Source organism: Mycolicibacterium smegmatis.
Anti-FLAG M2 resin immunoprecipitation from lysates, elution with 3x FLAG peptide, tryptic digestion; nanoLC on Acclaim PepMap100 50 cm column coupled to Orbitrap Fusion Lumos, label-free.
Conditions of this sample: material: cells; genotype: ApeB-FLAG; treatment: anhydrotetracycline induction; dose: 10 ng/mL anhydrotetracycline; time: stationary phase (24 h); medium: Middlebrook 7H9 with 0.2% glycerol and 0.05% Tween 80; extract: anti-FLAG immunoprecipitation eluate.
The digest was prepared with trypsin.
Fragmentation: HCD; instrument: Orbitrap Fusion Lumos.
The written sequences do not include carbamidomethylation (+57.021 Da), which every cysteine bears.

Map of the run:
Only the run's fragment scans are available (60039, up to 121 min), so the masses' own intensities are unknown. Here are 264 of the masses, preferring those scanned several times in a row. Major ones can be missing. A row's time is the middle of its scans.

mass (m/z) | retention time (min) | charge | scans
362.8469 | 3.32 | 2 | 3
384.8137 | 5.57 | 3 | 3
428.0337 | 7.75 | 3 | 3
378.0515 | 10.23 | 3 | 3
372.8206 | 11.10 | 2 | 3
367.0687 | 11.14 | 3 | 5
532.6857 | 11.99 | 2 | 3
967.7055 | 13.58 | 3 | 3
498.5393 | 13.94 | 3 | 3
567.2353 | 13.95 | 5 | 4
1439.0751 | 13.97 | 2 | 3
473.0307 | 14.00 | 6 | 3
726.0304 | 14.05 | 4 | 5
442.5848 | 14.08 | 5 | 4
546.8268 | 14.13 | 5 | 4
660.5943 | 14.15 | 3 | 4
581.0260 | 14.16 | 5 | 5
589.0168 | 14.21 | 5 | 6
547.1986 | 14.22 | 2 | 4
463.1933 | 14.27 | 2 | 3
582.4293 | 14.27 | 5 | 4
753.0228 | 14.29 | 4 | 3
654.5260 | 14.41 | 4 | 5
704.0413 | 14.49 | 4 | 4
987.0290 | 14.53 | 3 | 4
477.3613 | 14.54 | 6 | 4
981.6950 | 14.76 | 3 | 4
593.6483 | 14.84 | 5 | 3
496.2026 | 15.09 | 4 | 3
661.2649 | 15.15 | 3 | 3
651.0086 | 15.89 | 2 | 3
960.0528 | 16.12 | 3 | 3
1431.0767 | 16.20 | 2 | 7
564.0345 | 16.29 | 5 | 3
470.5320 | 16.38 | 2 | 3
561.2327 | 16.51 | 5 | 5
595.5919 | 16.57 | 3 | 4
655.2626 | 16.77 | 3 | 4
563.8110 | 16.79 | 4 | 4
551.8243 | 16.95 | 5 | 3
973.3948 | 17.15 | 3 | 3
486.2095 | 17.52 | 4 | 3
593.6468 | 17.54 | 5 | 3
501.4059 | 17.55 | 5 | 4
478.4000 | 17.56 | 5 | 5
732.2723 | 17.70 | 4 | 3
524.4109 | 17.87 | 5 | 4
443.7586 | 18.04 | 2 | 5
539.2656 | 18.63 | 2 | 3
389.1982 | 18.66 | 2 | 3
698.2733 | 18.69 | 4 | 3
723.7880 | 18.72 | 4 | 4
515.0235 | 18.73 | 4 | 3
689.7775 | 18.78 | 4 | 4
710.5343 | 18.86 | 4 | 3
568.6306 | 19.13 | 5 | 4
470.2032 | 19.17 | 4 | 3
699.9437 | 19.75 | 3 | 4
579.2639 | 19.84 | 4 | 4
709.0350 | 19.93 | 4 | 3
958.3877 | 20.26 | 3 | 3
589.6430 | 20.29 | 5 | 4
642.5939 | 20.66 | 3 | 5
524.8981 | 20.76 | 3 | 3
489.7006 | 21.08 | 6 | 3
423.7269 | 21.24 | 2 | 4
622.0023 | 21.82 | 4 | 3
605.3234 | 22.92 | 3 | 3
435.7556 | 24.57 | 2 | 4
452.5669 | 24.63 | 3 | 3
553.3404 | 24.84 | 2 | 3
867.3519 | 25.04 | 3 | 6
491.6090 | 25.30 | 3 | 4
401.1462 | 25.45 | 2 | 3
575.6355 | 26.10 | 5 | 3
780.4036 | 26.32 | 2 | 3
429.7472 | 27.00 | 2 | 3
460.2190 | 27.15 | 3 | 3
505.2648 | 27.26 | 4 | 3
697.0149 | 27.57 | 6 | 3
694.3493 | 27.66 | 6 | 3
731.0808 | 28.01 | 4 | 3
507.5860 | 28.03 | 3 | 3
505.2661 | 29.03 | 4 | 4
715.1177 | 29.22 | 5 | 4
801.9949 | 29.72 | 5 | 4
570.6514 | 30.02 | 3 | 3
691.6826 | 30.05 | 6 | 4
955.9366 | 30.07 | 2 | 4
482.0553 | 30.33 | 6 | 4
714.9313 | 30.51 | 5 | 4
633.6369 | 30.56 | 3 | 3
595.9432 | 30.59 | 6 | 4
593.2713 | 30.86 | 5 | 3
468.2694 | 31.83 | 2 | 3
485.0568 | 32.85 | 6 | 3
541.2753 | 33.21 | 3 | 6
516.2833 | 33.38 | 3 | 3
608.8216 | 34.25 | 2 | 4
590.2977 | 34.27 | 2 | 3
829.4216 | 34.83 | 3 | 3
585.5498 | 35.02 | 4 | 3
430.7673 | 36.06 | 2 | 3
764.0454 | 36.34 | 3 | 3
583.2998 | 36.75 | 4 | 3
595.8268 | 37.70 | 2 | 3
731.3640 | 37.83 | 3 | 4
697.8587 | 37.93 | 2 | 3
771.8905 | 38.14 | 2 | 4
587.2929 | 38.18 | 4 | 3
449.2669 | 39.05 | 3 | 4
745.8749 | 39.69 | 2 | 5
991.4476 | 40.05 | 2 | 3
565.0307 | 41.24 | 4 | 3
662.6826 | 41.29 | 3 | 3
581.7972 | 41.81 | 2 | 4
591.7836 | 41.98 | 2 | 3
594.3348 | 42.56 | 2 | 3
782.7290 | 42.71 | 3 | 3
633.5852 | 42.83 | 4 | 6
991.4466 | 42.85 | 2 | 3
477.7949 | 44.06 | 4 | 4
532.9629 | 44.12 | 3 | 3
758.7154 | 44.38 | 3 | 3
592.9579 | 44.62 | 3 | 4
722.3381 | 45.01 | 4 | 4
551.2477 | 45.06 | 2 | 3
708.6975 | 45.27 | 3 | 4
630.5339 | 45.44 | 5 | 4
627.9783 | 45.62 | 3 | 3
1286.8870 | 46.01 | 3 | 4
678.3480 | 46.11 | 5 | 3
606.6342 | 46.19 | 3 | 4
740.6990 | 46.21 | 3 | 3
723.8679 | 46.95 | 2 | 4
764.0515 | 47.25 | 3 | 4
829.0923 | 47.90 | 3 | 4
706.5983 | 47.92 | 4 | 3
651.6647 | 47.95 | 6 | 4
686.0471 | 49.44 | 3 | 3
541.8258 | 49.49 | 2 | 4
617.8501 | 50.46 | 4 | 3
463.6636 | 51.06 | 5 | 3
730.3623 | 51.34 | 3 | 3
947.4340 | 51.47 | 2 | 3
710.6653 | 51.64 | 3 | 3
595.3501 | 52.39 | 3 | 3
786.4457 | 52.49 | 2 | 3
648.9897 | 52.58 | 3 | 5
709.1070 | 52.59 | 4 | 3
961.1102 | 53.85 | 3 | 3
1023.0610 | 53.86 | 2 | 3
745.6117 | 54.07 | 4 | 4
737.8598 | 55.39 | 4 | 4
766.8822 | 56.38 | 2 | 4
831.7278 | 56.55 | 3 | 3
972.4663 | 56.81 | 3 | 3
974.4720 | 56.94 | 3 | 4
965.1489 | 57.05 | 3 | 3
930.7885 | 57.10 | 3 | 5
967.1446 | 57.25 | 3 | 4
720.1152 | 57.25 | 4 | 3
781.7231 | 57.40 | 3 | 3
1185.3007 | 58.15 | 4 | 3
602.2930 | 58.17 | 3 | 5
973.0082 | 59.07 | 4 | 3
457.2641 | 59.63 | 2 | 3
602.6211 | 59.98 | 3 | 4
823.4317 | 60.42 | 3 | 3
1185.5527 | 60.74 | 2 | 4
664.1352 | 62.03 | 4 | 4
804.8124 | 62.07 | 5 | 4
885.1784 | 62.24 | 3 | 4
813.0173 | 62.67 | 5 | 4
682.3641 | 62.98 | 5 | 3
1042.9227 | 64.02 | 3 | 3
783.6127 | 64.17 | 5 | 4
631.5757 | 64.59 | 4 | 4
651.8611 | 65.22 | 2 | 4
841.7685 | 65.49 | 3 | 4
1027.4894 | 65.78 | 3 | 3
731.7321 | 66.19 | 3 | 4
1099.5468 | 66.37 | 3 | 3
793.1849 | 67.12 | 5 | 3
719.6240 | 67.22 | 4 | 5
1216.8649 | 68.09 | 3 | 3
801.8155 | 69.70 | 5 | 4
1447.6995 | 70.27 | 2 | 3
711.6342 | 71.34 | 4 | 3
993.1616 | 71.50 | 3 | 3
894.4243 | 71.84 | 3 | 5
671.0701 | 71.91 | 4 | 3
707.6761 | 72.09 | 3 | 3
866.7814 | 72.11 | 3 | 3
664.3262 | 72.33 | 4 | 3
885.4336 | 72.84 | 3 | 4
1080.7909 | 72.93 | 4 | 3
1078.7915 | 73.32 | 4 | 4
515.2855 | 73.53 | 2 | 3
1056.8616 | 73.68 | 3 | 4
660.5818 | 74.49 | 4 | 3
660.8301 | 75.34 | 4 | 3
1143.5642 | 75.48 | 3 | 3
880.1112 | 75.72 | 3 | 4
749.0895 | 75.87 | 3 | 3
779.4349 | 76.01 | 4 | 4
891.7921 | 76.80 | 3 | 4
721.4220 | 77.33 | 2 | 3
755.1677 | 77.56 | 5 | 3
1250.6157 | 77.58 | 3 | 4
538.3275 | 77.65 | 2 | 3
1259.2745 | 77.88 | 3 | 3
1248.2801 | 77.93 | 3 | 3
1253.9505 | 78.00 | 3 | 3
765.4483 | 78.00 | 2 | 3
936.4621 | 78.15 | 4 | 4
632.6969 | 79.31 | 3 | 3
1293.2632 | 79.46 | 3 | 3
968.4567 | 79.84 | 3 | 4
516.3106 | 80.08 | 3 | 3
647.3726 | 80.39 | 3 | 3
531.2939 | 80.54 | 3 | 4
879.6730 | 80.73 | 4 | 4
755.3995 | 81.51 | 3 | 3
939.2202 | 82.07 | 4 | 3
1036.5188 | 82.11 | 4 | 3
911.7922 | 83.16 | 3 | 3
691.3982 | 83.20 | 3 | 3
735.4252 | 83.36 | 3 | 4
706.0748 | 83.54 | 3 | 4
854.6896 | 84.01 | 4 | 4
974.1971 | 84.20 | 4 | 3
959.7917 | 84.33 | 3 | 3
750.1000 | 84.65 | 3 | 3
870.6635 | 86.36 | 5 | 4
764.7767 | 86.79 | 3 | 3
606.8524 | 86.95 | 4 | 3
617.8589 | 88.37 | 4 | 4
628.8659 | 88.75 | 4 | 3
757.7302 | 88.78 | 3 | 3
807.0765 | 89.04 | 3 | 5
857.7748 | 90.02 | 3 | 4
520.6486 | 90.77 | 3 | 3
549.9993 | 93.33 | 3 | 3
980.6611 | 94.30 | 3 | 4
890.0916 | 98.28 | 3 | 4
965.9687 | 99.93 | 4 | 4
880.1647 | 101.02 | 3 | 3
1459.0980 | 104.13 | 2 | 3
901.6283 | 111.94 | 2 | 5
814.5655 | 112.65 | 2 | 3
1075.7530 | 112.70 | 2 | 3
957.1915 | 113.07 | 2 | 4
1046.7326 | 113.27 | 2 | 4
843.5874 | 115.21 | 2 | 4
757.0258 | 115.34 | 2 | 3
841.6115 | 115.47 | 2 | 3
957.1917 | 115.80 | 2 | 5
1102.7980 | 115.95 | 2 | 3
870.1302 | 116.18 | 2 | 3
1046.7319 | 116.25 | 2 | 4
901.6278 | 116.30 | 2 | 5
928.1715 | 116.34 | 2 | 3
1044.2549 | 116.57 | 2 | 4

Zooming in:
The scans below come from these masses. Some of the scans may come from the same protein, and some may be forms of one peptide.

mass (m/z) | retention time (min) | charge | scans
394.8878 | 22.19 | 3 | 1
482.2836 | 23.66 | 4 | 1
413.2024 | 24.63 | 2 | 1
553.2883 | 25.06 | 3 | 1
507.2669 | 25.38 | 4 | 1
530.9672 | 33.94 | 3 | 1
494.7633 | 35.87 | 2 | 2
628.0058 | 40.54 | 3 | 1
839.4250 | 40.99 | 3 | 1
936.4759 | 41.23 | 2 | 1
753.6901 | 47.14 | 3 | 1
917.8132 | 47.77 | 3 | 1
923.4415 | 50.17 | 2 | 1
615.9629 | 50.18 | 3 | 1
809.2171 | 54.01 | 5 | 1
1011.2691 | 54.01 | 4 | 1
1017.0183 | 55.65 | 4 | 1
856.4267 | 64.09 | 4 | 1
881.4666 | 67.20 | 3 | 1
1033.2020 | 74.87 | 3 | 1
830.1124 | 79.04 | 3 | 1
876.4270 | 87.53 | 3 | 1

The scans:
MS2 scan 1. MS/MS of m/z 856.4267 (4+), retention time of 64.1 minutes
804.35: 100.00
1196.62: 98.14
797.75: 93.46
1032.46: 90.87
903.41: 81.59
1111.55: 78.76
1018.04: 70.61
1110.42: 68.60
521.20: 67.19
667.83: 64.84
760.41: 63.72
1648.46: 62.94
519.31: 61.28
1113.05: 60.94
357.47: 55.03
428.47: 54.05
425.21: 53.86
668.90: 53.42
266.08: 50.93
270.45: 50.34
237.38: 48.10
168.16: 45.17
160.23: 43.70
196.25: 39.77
Annotated peaks:
667.83: y13++
1018.04: y19++
797.75: y23+++
425.21: b4
804.35: b7
903.41: b8
1032.46: b9
Peptide call: APQQTDYVEPGTTVELLFVAANDSTEGSNKLK (0.60)
Protein: LpqE protein (MSMEI_5918, I7GFE1), if the peptide is right

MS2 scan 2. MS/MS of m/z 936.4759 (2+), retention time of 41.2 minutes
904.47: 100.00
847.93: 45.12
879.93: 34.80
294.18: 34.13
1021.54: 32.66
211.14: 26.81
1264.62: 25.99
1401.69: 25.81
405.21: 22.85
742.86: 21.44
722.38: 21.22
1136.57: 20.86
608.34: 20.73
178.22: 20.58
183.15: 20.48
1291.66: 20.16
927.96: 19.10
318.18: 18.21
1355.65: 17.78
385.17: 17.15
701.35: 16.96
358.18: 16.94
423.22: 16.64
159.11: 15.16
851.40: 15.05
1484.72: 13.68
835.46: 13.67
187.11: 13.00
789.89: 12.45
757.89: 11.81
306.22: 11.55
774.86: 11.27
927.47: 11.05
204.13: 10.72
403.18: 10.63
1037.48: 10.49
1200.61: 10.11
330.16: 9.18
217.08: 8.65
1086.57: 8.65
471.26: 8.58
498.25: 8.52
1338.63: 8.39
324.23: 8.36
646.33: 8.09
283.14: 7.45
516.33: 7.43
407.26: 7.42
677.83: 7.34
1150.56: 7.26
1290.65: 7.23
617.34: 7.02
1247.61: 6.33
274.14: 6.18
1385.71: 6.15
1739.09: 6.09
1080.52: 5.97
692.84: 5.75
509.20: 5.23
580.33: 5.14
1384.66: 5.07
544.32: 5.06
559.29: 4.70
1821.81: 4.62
Annotated peaks:
294.18: y2
423.22: y3
608.34: y5
722.38: y6
835.46: y7
1021.54: y8
1136.57: y9
1401.69: y11
701.35: y11++
774.86: y12++
879.93: y14++
211.14: b2
324.23: b3
471.26: b4
851.40: b7
1037.48: b8
1150.56: b9
789.89: b13++
405.21: y3-H2O
1384.66: y11-NH3
1484.72: y12-CH4SO
742.86: y12-CH4SO++
847.93: y14-CH4SO++
306.22: b3-H2O
407.26: b4-CH4SO
544.32: b5-CH4SO
1086.57: b9-CH4SO
1200.61: b10-CH4SO
183.15: a2
904.47: prec-CH4SO++
927.47: prec-H2O++
927.96: prec-NH3++
358.18: internal PIM[Oxidation]
Peptide call: LPIM[Oxidation]HQDWLNGKEFK (0.99)

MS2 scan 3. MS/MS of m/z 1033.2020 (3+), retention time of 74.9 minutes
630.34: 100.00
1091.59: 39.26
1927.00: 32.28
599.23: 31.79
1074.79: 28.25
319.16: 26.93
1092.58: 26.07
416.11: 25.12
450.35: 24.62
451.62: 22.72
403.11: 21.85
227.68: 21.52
Annotated peaks:
319.16: y3
630.34: y6
1091.59: y21++
403.11: b4
599.23: b6-H2O
Peptide call: DGDDLTVTVPVSFHELALGTTLSVPTLDGK (0.60)
Protein: Chaperone protein DnaJ (dnaJ, A0QQD0), if the peptide is right

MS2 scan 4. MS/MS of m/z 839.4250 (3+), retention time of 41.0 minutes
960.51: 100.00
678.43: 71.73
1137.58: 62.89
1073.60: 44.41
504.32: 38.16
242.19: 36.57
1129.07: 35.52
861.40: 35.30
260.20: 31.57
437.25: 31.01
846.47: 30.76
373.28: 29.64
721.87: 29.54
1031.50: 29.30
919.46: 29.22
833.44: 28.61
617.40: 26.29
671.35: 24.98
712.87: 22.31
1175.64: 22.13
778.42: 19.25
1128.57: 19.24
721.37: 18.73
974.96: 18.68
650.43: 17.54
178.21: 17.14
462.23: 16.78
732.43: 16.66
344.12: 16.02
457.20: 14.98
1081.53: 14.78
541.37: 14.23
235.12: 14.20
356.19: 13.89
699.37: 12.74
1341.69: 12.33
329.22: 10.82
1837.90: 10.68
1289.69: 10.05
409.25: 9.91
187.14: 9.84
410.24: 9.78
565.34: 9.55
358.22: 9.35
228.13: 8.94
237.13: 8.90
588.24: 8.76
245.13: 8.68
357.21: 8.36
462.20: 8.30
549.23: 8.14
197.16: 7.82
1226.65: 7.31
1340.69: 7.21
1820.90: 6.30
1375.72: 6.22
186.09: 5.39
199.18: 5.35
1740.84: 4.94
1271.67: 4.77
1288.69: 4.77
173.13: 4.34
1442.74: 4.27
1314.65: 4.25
Annotated peaks:
462.23: y4
861.40: y17++
974.96: y19++
1031.50: y20++
228.13: b3
356.19: b4
437.25: b5-H2O
1137.58: b12-H2O
Peptide call: LGGQVLNLSGTDDASKQALADASER (0.90)
Protein: DUF1542 domain-containing protein (MSMEG_4681, A0R1A4)

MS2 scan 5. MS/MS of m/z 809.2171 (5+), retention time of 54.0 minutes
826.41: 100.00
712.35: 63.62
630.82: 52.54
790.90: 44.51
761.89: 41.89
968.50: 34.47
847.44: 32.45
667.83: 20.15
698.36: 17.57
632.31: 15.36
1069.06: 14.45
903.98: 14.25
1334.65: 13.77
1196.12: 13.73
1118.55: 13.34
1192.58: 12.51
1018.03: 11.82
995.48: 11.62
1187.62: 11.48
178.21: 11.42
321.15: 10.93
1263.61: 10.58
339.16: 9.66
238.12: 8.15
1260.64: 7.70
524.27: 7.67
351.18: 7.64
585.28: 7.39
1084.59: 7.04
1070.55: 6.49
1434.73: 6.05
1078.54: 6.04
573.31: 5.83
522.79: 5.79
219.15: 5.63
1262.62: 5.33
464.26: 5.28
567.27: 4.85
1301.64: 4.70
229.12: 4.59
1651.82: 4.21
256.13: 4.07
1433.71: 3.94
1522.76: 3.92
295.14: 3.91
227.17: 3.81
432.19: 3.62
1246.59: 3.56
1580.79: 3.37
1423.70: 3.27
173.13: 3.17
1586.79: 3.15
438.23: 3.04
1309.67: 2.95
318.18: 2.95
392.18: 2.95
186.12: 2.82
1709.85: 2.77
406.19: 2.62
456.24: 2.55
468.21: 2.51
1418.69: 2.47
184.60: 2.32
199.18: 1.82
Annotated peaks:
1078.54: y10
1192.58: y11
1263.61: y12
632.31: y12++
1334.65: y13
667.83: y13++
1433.71: y14
1580.79: y15
790.90: y15++
847.44: y16++
903.98: y17++
968.50: y18++
1018.03: y19++
1196.12: y23++
351.18: b3
464.26: b4
522.79: b9++
573.31: b10++
1260.64: b11
630.82: b11++
1423.70: b12
712.35: b12++
1522.76: b13
761.89: b13++
1651.82: b14
826.41: b14++
1118.55: b20++
1246.59: y12-NH3
995.48: b18-H2O++
186.12: a2
199.18: internal LL-CO
227.17: internal LL
229.12: internal VE
238.12: internal PGT-H2O
256.13: internal PGT
318.18: internal FVA
392.18: internal YVE
456.24: internal PGTTV
585.28: internal PGTTVE
Peptide call: NVHLRAPQQTDYVEPGTTVELLFVAANDSTEGSNKLK (0.99)
Protein: LpqE protein (MSMEI_5918, I7GFE1)

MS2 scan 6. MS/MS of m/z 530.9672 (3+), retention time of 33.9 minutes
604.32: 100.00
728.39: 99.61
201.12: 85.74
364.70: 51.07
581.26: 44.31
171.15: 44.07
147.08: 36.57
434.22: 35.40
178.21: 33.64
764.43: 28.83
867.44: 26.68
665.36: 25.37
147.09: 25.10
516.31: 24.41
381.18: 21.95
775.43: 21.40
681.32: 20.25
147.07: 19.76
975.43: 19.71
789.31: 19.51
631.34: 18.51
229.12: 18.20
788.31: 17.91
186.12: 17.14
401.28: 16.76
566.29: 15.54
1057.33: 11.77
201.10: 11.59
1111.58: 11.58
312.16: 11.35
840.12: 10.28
Annotated peaks:
401.28: y3
516.31: y4
631.34: y5
728.39: y6
364.70: y6++
604.32: y11++
764.43: b8
171.15: a2
186.12: internal GK
201.12: internal DL-CO
229.12: internal DL
312.16: internal DVP
381.18: internal PPAD
Peptide call: VVGKPPADVPDDLIR (0.90)
Protein: Phosphatidylinositol mannoside acyltransferase (patA, A0QWG5)

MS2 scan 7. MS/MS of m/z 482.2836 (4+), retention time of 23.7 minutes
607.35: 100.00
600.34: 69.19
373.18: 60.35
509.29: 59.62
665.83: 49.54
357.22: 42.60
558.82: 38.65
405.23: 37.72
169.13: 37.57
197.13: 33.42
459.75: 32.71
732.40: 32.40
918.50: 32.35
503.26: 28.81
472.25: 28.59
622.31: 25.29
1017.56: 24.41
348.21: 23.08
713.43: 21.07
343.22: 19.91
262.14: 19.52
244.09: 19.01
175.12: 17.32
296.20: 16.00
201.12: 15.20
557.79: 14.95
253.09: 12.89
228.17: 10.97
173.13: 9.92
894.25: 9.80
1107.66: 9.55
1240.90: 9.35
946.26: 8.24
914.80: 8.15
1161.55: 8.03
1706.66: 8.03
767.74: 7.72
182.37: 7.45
Annotated peaks: nothing assigned
Peptide call: no confident match

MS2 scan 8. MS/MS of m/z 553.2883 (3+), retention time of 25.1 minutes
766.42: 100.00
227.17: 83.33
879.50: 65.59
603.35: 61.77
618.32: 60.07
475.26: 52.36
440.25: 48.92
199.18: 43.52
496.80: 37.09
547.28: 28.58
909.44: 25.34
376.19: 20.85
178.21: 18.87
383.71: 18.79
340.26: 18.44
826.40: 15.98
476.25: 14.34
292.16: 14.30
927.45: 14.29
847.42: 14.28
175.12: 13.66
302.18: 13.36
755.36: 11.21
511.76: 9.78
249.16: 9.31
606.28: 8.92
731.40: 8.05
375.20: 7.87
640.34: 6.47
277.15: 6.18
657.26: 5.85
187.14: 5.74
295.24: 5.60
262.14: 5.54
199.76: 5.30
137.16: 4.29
Annotated peaks:
175.12: y1
375.20: y3
476.25: y4
547.28: y5
618.32: y6
731.40: y7
640.34: b6
755.36: b7
826.40: b8
927.45: b9
909.44: b9-H2O
511.76: b10-H2O++
Peptide call: RPTAVDDATLAATAER (0.99)
Protein: DNA 3'-5' helicase (MSMEI_5776, I7GFW3)
Likely also present: LLIYKVSNR, 2+, precursor 553.34. Ions: b2 227.17, b3 340.26, y3 376.19, y4 475.26, y5 603.35, y6 766.42, y7 879.50

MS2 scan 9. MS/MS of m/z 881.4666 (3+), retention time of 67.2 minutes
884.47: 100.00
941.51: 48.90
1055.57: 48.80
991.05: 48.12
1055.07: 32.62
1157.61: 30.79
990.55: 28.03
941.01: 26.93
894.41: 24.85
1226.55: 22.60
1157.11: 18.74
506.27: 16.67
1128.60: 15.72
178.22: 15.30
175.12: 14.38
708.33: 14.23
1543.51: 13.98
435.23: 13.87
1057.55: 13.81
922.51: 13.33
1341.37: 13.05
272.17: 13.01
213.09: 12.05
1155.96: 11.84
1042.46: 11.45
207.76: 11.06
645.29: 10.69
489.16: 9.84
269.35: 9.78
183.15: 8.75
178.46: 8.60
Annotated peaks:
175.12: y1
884.47: y16++
941.01: y17++
990.55: y18++
1055.07: y19++
1128.60: y20++
1157.11: y21++
645.29: b6-H2O
941.51: y17++ M+1
991.05: y18++ M+1
1055.57: y19++ M+1
1157.61: y21++ M+1
Peptide call: ESLGFEVLPLTGGERPPFEVLAER (0.90)
Protein: Phosphatidylinositol mannoside acyltransferase (patA, A0QWG5)

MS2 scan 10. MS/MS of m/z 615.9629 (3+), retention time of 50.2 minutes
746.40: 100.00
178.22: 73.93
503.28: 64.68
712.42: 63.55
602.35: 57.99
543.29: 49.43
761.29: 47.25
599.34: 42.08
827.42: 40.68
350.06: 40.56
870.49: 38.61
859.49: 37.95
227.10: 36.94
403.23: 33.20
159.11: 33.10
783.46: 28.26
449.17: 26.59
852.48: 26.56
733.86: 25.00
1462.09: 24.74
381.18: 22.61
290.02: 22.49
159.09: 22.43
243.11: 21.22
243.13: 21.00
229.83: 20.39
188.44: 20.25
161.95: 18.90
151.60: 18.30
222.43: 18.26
Annotated peaks:
403.23: y4
746.40: y7
859.49: y8
543.29: y10++
761.29: b8
381.18: internal PGPE
Peptide call: TAMGMDPGPELETLAGQK (0.60)
Protein: DUF1542 domain-containing protein (MSMEG_4681, A0R1A4), if the peptide is right
Likely also present: KIDEIIASMNQVAEGVK, 3+, precursor 615.67. Ions: y5 503.28, b5 599.34, y6 602.35, b6 712.42, b8 870.49

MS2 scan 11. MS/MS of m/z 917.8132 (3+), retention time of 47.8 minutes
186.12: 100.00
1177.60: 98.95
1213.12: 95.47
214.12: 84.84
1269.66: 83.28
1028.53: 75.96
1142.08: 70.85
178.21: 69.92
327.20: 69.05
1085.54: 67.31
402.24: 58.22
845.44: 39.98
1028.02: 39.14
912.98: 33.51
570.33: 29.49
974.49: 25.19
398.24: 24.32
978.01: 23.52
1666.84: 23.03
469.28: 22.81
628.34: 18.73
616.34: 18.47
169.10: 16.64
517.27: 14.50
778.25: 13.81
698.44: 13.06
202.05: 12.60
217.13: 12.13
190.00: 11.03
Annotated peaks:
402.24: y3
517.27: y4
616.34: y5
845.44: y7
974.49: y8
628.34: y11++
912.98: y16++
1028.02: y18++
1085.54: y19++
1142.08: y20++
1177.60: y21++
1213.12: y22++
1269.66: y23++
214.12: b2
327.20: b3
398.24: b4
469.28: b5
186.12: a2
169.10: internal PA
1028.53: y18++ M+1
Peptide call: NVLAALDTERPQSTPALETQVDLNR (0.99)
Protein: DNA 3'-5' helicase (MSMEI_5776, I7GFW3)

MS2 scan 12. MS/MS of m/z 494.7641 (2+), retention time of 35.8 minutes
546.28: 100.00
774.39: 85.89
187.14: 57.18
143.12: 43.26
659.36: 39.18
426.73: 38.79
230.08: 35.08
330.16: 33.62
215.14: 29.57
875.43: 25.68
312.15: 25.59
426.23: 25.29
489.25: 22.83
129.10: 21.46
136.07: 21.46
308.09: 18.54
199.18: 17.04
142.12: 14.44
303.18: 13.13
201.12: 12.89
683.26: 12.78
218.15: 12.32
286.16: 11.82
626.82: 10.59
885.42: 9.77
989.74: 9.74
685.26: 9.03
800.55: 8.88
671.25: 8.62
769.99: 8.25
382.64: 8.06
Annotated peaks:
303.18: y3
489.25: y4
546.28: y5
659.36: y6
774.39: y7
875.43: y8
215.14: b2
330.16: b3
312.15: b3-H2O
187.14: a2
Peptide call: LTDLGWGAR (0.99)
Protein: DNA 3'-5' helicase (MSMEI_5776, I7GFW3)

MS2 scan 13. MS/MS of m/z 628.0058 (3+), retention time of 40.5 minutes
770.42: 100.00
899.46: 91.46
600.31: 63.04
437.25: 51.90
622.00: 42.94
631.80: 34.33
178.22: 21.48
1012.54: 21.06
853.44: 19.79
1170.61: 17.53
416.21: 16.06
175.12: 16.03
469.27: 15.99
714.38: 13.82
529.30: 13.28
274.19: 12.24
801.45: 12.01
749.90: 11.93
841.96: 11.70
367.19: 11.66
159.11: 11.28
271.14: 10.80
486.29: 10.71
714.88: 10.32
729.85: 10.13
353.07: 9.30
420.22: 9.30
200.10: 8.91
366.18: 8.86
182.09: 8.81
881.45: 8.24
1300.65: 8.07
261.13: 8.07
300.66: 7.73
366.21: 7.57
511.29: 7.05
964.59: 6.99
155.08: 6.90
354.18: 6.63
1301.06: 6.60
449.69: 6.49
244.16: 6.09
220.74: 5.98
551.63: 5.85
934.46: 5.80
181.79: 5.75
Annotated peaks:
175.12: y1
274.19: y2
437.25: y3
600.31: y4
300.66: y4++
770.42: y6
899.46: y7
1012.54: y8
1170.61: y10
714.38: y12++
749.90: y13++
841.96: y15++
200.10: b2
271.14: b3
420.22: y3-NH3
881.45: y7-H2O
182.09: b2-H2O
366.21: b4-H2O
367.19: b4-NH3
853.44: b9-NH3
714.88: b14-NH3++
622.00: prec-H2O+++
416.21: internal AKES
Peptide call: QAALAKESAIEGLYYVR (0.99)
Protein: DUF1542 domain-containing protein (MSMEG_4681, A0R1A4)

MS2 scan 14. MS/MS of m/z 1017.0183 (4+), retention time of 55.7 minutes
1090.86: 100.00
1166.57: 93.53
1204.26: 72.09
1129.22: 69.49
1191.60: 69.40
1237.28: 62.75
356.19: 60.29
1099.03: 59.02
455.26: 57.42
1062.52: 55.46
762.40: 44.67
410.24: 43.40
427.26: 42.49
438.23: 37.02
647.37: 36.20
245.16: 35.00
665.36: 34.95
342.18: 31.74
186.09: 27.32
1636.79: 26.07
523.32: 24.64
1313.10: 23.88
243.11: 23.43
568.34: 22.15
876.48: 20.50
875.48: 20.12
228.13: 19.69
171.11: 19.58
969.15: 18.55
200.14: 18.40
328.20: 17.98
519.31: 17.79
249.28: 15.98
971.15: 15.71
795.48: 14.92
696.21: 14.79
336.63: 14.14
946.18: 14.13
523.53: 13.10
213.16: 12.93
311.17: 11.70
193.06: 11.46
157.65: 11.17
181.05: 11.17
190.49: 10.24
Annotated peaks:
519.31: y5
647.37: y6
762.40: y7
875.48: y8
1099.03: y21++
1090.86: y32+++
1166.57: y34+++
1204.26: y35+++
1237.28: y36+++
171.11: b2
228.13: b3
356.19: b4
455.26: b5
568.34: b6
438.23: b5-NH3
665.36: b7-NH3
200.14: a3
328.20: a4
427.26: a5
186.09: internal GQ
213.16: internal VL
243.11: internal GGQ
342.18: internal GGQV
876.48: y8 M+1
Peptide call: LGGQVLNLSGTDDASKQALADASERYTAAASQIDQATTVK (0.90)
Protein: DUF1542 domain-containing protein (MSMEG_4681, A0R1A4)

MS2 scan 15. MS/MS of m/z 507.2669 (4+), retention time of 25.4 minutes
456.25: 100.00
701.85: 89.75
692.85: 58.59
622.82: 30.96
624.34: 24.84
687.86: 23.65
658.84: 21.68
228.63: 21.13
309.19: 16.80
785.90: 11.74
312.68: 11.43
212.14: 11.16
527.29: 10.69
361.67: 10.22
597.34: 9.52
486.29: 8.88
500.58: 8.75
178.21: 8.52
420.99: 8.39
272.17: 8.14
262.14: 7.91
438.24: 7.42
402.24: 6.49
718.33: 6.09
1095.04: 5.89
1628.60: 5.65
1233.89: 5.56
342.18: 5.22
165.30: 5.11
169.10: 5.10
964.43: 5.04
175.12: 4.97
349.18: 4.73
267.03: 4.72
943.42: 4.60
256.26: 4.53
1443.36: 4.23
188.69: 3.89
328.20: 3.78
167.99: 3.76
Annotated peaks:
175.12: y1
272.17: y2
456.25: y4
228.63: y4++
527.29: y5
624.34: y6
312.68: y6++
622.82: b10++
701.85: b12++
785.90: b14++
342.18: y3-NH3
438.24: y4-H2O
692.85: b12-H2O++
169.10: internal PA
Peptide call: RINFEGREIEASPAPSPR (0.90)
Protein: DUF1542 domain-containing protein (MSMEG_4681, A0R1A4)

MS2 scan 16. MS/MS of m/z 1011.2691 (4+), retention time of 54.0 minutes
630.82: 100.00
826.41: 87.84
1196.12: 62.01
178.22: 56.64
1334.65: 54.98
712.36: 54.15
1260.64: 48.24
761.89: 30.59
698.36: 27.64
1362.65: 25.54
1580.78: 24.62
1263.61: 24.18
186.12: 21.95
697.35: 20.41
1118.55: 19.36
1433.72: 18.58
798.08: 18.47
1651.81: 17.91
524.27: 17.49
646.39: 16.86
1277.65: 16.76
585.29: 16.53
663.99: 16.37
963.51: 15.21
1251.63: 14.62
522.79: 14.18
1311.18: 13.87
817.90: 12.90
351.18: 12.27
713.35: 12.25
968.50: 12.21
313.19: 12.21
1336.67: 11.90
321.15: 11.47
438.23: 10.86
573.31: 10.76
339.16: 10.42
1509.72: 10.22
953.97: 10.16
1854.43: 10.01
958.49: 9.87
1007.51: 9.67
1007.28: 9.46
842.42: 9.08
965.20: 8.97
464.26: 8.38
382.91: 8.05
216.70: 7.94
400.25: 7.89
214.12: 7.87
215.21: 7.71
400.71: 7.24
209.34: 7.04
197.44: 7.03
Same neutral mass as scan 5, at another charge and at about the same time. Shared peaks include scan 5's b14++, b20++, y12, y13, y14, y15, y18++ and y23++.
Annotated peaks:
646.39: y6
963.51: y9
1263.61: y12
1334.65: y13
1433.72: y14
1580.78: y15
968.50: y18++
1196.12: y23++
214.12: b2
351.18: b3
464.26: b4
522.79: b9++
573.31: b10++
1260.64: b11
630.82: b11++
712.36: b12++
761.89: b13++
1651.81: b14
826.41: b14++
953.97: b17++
1118.55: b20++
1251.63: y24-H2O++
817.90: b14-NH3++
186.12: a2
585.29: internal PGTTVE
Peptide call: NVHLRAPQQTDYVEPGTTVELLFVAANDSTEGSNKLK (0.99)
Protein: LpqE protein (MSMEI_5918, I7GFE1)

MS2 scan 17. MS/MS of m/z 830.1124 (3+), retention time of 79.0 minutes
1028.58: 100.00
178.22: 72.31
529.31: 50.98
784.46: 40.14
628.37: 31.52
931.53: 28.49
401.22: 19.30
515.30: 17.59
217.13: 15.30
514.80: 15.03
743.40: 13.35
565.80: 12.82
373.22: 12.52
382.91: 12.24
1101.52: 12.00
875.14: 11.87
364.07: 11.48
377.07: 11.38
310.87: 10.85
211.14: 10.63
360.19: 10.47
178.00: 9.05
Annotated peaks:
529.31: y5
628.37: y6
784.46: y8
931.53: y9
1028.58: y10
514.80: y10++
743.40: b7
1101.52: b10
401.22: internal PFGV
515.30: y10++ M+1
Peptide call: VVTVGWTDQDFVLPFGVVPVSAR (0.90)
Protein: Periplasmic iron-transport lipoprotein (MSMEI_0022, I7F4D3)

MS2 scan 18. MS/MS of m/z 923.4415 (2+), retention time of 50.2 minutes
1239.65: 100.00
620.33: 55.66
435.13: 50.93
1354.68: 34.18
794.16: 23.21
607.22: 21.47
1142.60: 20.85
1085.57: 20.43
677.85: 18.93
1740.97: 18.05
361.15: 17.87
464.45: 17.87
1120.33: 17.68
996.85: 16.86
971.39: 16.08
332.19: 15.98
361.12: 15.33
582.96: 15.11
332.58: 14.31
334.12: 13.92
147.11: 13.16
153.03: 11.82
Annotated peaks:
147.11: y1
332.19: y3
1085.57: y10
1142.60: y11
1239.65: y12
620.33: y12++
1354.68: y13
677.85: y13++
361.15: b4
607.22: b6
435.13: internal MGMD
Peptide call: TAMGMDPGPELETLAGQK (0.90)
Protein: DUF1542 domain-containing protein (MSMEG_4681, A0R1A4)

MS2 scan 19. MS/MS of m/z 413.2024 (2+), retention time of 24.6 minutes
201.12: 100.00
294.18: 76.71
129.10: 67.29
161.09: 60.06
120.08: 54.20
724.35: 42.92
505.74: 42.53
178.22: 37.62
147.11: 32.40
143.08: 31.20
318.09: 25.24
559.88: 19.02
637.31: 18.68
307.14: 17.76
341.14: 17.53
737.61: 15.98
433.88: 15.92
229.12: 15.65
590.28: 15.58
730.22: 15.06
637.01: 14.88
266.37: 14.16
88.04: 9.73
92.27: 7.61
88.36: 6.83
Annotated peaks:
147.11: y1
294.18: y2
637.31: y5
724.35: y6
129.10: y1-H2O
161.09: a2
318.09: internal SDD
88.04: imm D
120.08: imm F
Peptide call: TSDDIFK (0.85)
Protein: Glutamine synthetase (glnA, A0R079)

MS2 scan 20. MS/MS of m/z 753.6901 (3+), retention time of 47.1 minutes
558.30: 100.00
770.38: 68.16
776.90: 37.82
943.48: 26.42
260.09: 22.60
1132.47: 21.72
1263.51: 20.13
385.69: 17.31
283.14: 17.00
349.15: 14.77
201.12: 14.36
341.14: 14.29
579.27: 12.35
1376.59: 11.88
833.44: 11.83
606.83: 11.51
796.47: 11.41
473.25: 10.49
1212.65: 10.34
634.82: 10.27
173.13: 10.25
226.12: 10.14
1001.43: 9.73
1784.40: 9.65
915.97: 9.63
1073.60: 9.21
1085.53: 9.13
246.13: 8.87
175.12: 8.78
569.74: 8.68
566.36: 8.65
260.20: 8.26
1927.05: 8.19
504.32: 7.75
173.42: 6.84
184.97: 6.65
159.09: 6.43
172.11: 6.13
Annotated peaks:
175.12: y1
558.30: y5
770.38: y7
385.69: y7++
1001.43: b9
1132.47: b10
1263.51: b11
1376.59: b12
173.13: internal SI-CO
201.12: internal SI
Peptide call: GFQSIHESDMMLLPDPNTAR (0.90)
Protein: Glutamine synthetase (glnA, A0R079)

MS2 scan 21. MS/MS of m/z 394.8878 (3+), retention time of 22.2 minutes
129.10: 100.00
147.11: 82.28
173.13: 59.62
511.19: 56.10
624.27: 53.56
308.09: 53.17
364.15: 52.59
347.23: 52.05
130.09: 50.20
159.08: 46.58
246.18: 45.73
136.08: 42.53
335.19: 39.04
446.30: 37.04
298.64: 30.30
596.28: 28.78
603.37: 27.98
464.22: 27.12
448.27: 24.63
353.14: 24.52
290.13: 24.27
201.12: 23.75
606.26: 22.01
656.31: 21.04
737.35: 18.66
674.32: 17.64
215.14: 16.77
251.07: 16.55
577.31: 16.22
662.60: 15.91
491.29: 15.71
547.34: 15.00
Annotated peaks:
147.11: y1
246.18: y2
347.23: y3
446.30: y4
491.29: y9++
511.19: b6
624.27: b7
737.35: b8
129.10: y1-H2O
130.09: y1-NH3
215.14: y4-NH3++
606.26: b7-H2O
596.28: a7
Peptide call: SGGHGDLLVTVK (0.99)
Protein: Chaperone protein DnaJ (dnaJ, A0QQD0)

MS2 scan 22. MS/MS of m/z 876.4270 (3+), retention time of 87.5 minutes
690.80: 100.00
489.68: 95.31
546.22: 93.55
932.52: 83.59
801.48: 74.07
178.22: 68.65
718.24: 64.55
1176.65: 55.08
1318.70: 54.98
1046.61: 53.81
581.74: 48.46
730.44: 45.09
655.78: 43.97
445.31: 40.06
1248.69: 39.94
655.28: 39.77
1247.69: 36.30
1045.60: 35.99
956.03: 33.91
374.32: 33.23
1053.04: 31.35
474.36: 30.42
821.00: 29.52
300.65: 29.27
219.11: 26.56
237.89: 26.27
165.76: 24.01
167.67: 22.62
Annotated peaks:
445.31: y4
730.44: y7
801.48: y8
932.52: y9
1045.60: y10
1176.65: y11
1247.69: y12
1318.70: y13
718.24: b7
1248.69: y12 M+1
Peptide call: CPDSSGNPYLAFAAMLMAGIDGIKK (0.85)
Protein: Glutamine synthetase (glnA, A0R079)

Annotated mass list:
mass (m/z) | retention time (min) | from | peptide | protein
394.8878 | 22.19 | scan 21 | SGGHGDLLVTVK | dnaJ
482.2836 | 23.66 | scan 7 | unlabelled | -
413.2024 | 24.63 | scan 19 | TSDDIFK | glnA
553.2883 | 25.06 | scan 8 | RPTAVDDATLAATAER | DNA 3'-5' helicase (I7GFW3)
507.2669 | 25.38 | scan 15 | RINFEGREIEASPAPSPR | DUF1542 domain-containing protein (A0R1A4)
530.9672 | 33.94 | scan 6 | VVGKPPADVPDDLIR | patA
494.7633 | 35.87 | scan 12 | LTDLGWGAR | DNA 3'-5' helicase (I7GFW3)
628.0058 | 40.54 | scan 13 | QAALAKESAIEGLYYVR | DUF1542 domain-containing protein (A0R1A4)
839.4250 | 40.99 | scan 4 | LGGQVLNLSGTDDASKQALADASER | DUF1542 domain-containing protein (A0R1A4)
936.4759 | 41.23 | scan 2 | LPIM[Oxidation]HQDWLNGKEFK | -
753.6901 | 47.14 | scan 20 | GFQSIHESDMMLLPDPNTAR | glnA
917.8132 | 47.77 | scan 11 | NVLAALDTERPQSTPALETQVDLNR | DNA 3'-5' helicase (I7GFW3)
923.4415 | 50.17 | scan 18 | TAMGMDPGPELETLAGQK | DUF1542 domain-containing protein (A0R1A4)
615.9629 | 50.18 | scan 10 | TAMGMDPGPELETLAGQK (uncertain) | DUF1542 domain-containing protein (A0R1A4), if the peptide is right
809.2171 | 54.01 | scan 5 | NVHLRAPQQTDYVEPGTTVELLFVAANDSTEGSNKLK | LpqE protein (I7GFE1)
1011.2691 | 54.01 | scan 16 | NVHLRAPQQTDYVEPGTTVELLFVAANDSTEGSNKLK | LpqE protein (I7GFE1)
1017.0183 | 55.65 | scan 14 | LGGQVLNLSGTDDASKQALADASERYTAAASQIDQATTVK | DUF1542 domain-containing protein (A0R1A4)
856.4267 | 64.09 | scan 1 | APQQTDYVEPGTTVELLFVAANDSTEGSNKLK (uncertain) | LpqE protein (I7GFE1), if the peptide is right
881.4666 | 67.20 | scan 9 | ESLGFEVLPLTGGERPPFEVLAER | patA
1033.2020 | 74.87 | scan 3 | DGDDLTVTVPVSFHELALGTTLSVPTLDGK (uncertain) | dnaJ, if the peptide is right
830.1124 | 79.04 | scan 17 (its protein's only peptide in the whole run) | VVTVGWTDQDFVLPFGVVPVSAR | Periplasmic iron-transport lipoprotein (I7F4D3) (rests on one peptide)
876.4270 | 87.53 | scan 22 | CPDSSGNPYLAFAAMLMAGIDGIKK | glnA

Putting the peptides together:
- Scans 4, 13, 14, 15 and 18: 5 peptides of DUF1542 domain-containing protein (MSMEG_4681, A0R1A4). These scans cover residues 49-105, 109-126 and 136-153 of its 272 residues. Scan 10 may belong here too.
- Scans 6 and 9: 2 peptides of Phosphatidylinositol mannoside acyltransferase (patA, A0QWG5). These scans cover residues 60-74 and 165-188 of its 304 residues.
- Scans 8, 11 and 12: 3 peptides of DNA 3'-5' helicase (MSMEI_5776, I7GFW3). These scans cover residues 371-395, 486-501 and 543-551 of its 691 residues.
- Scans 19, 20 and 22: 3 peptides of Glutamine synthetase (glnA, A0R079). These scans cover residues 5-11, 60-79 and 369-393 of its 478 residues.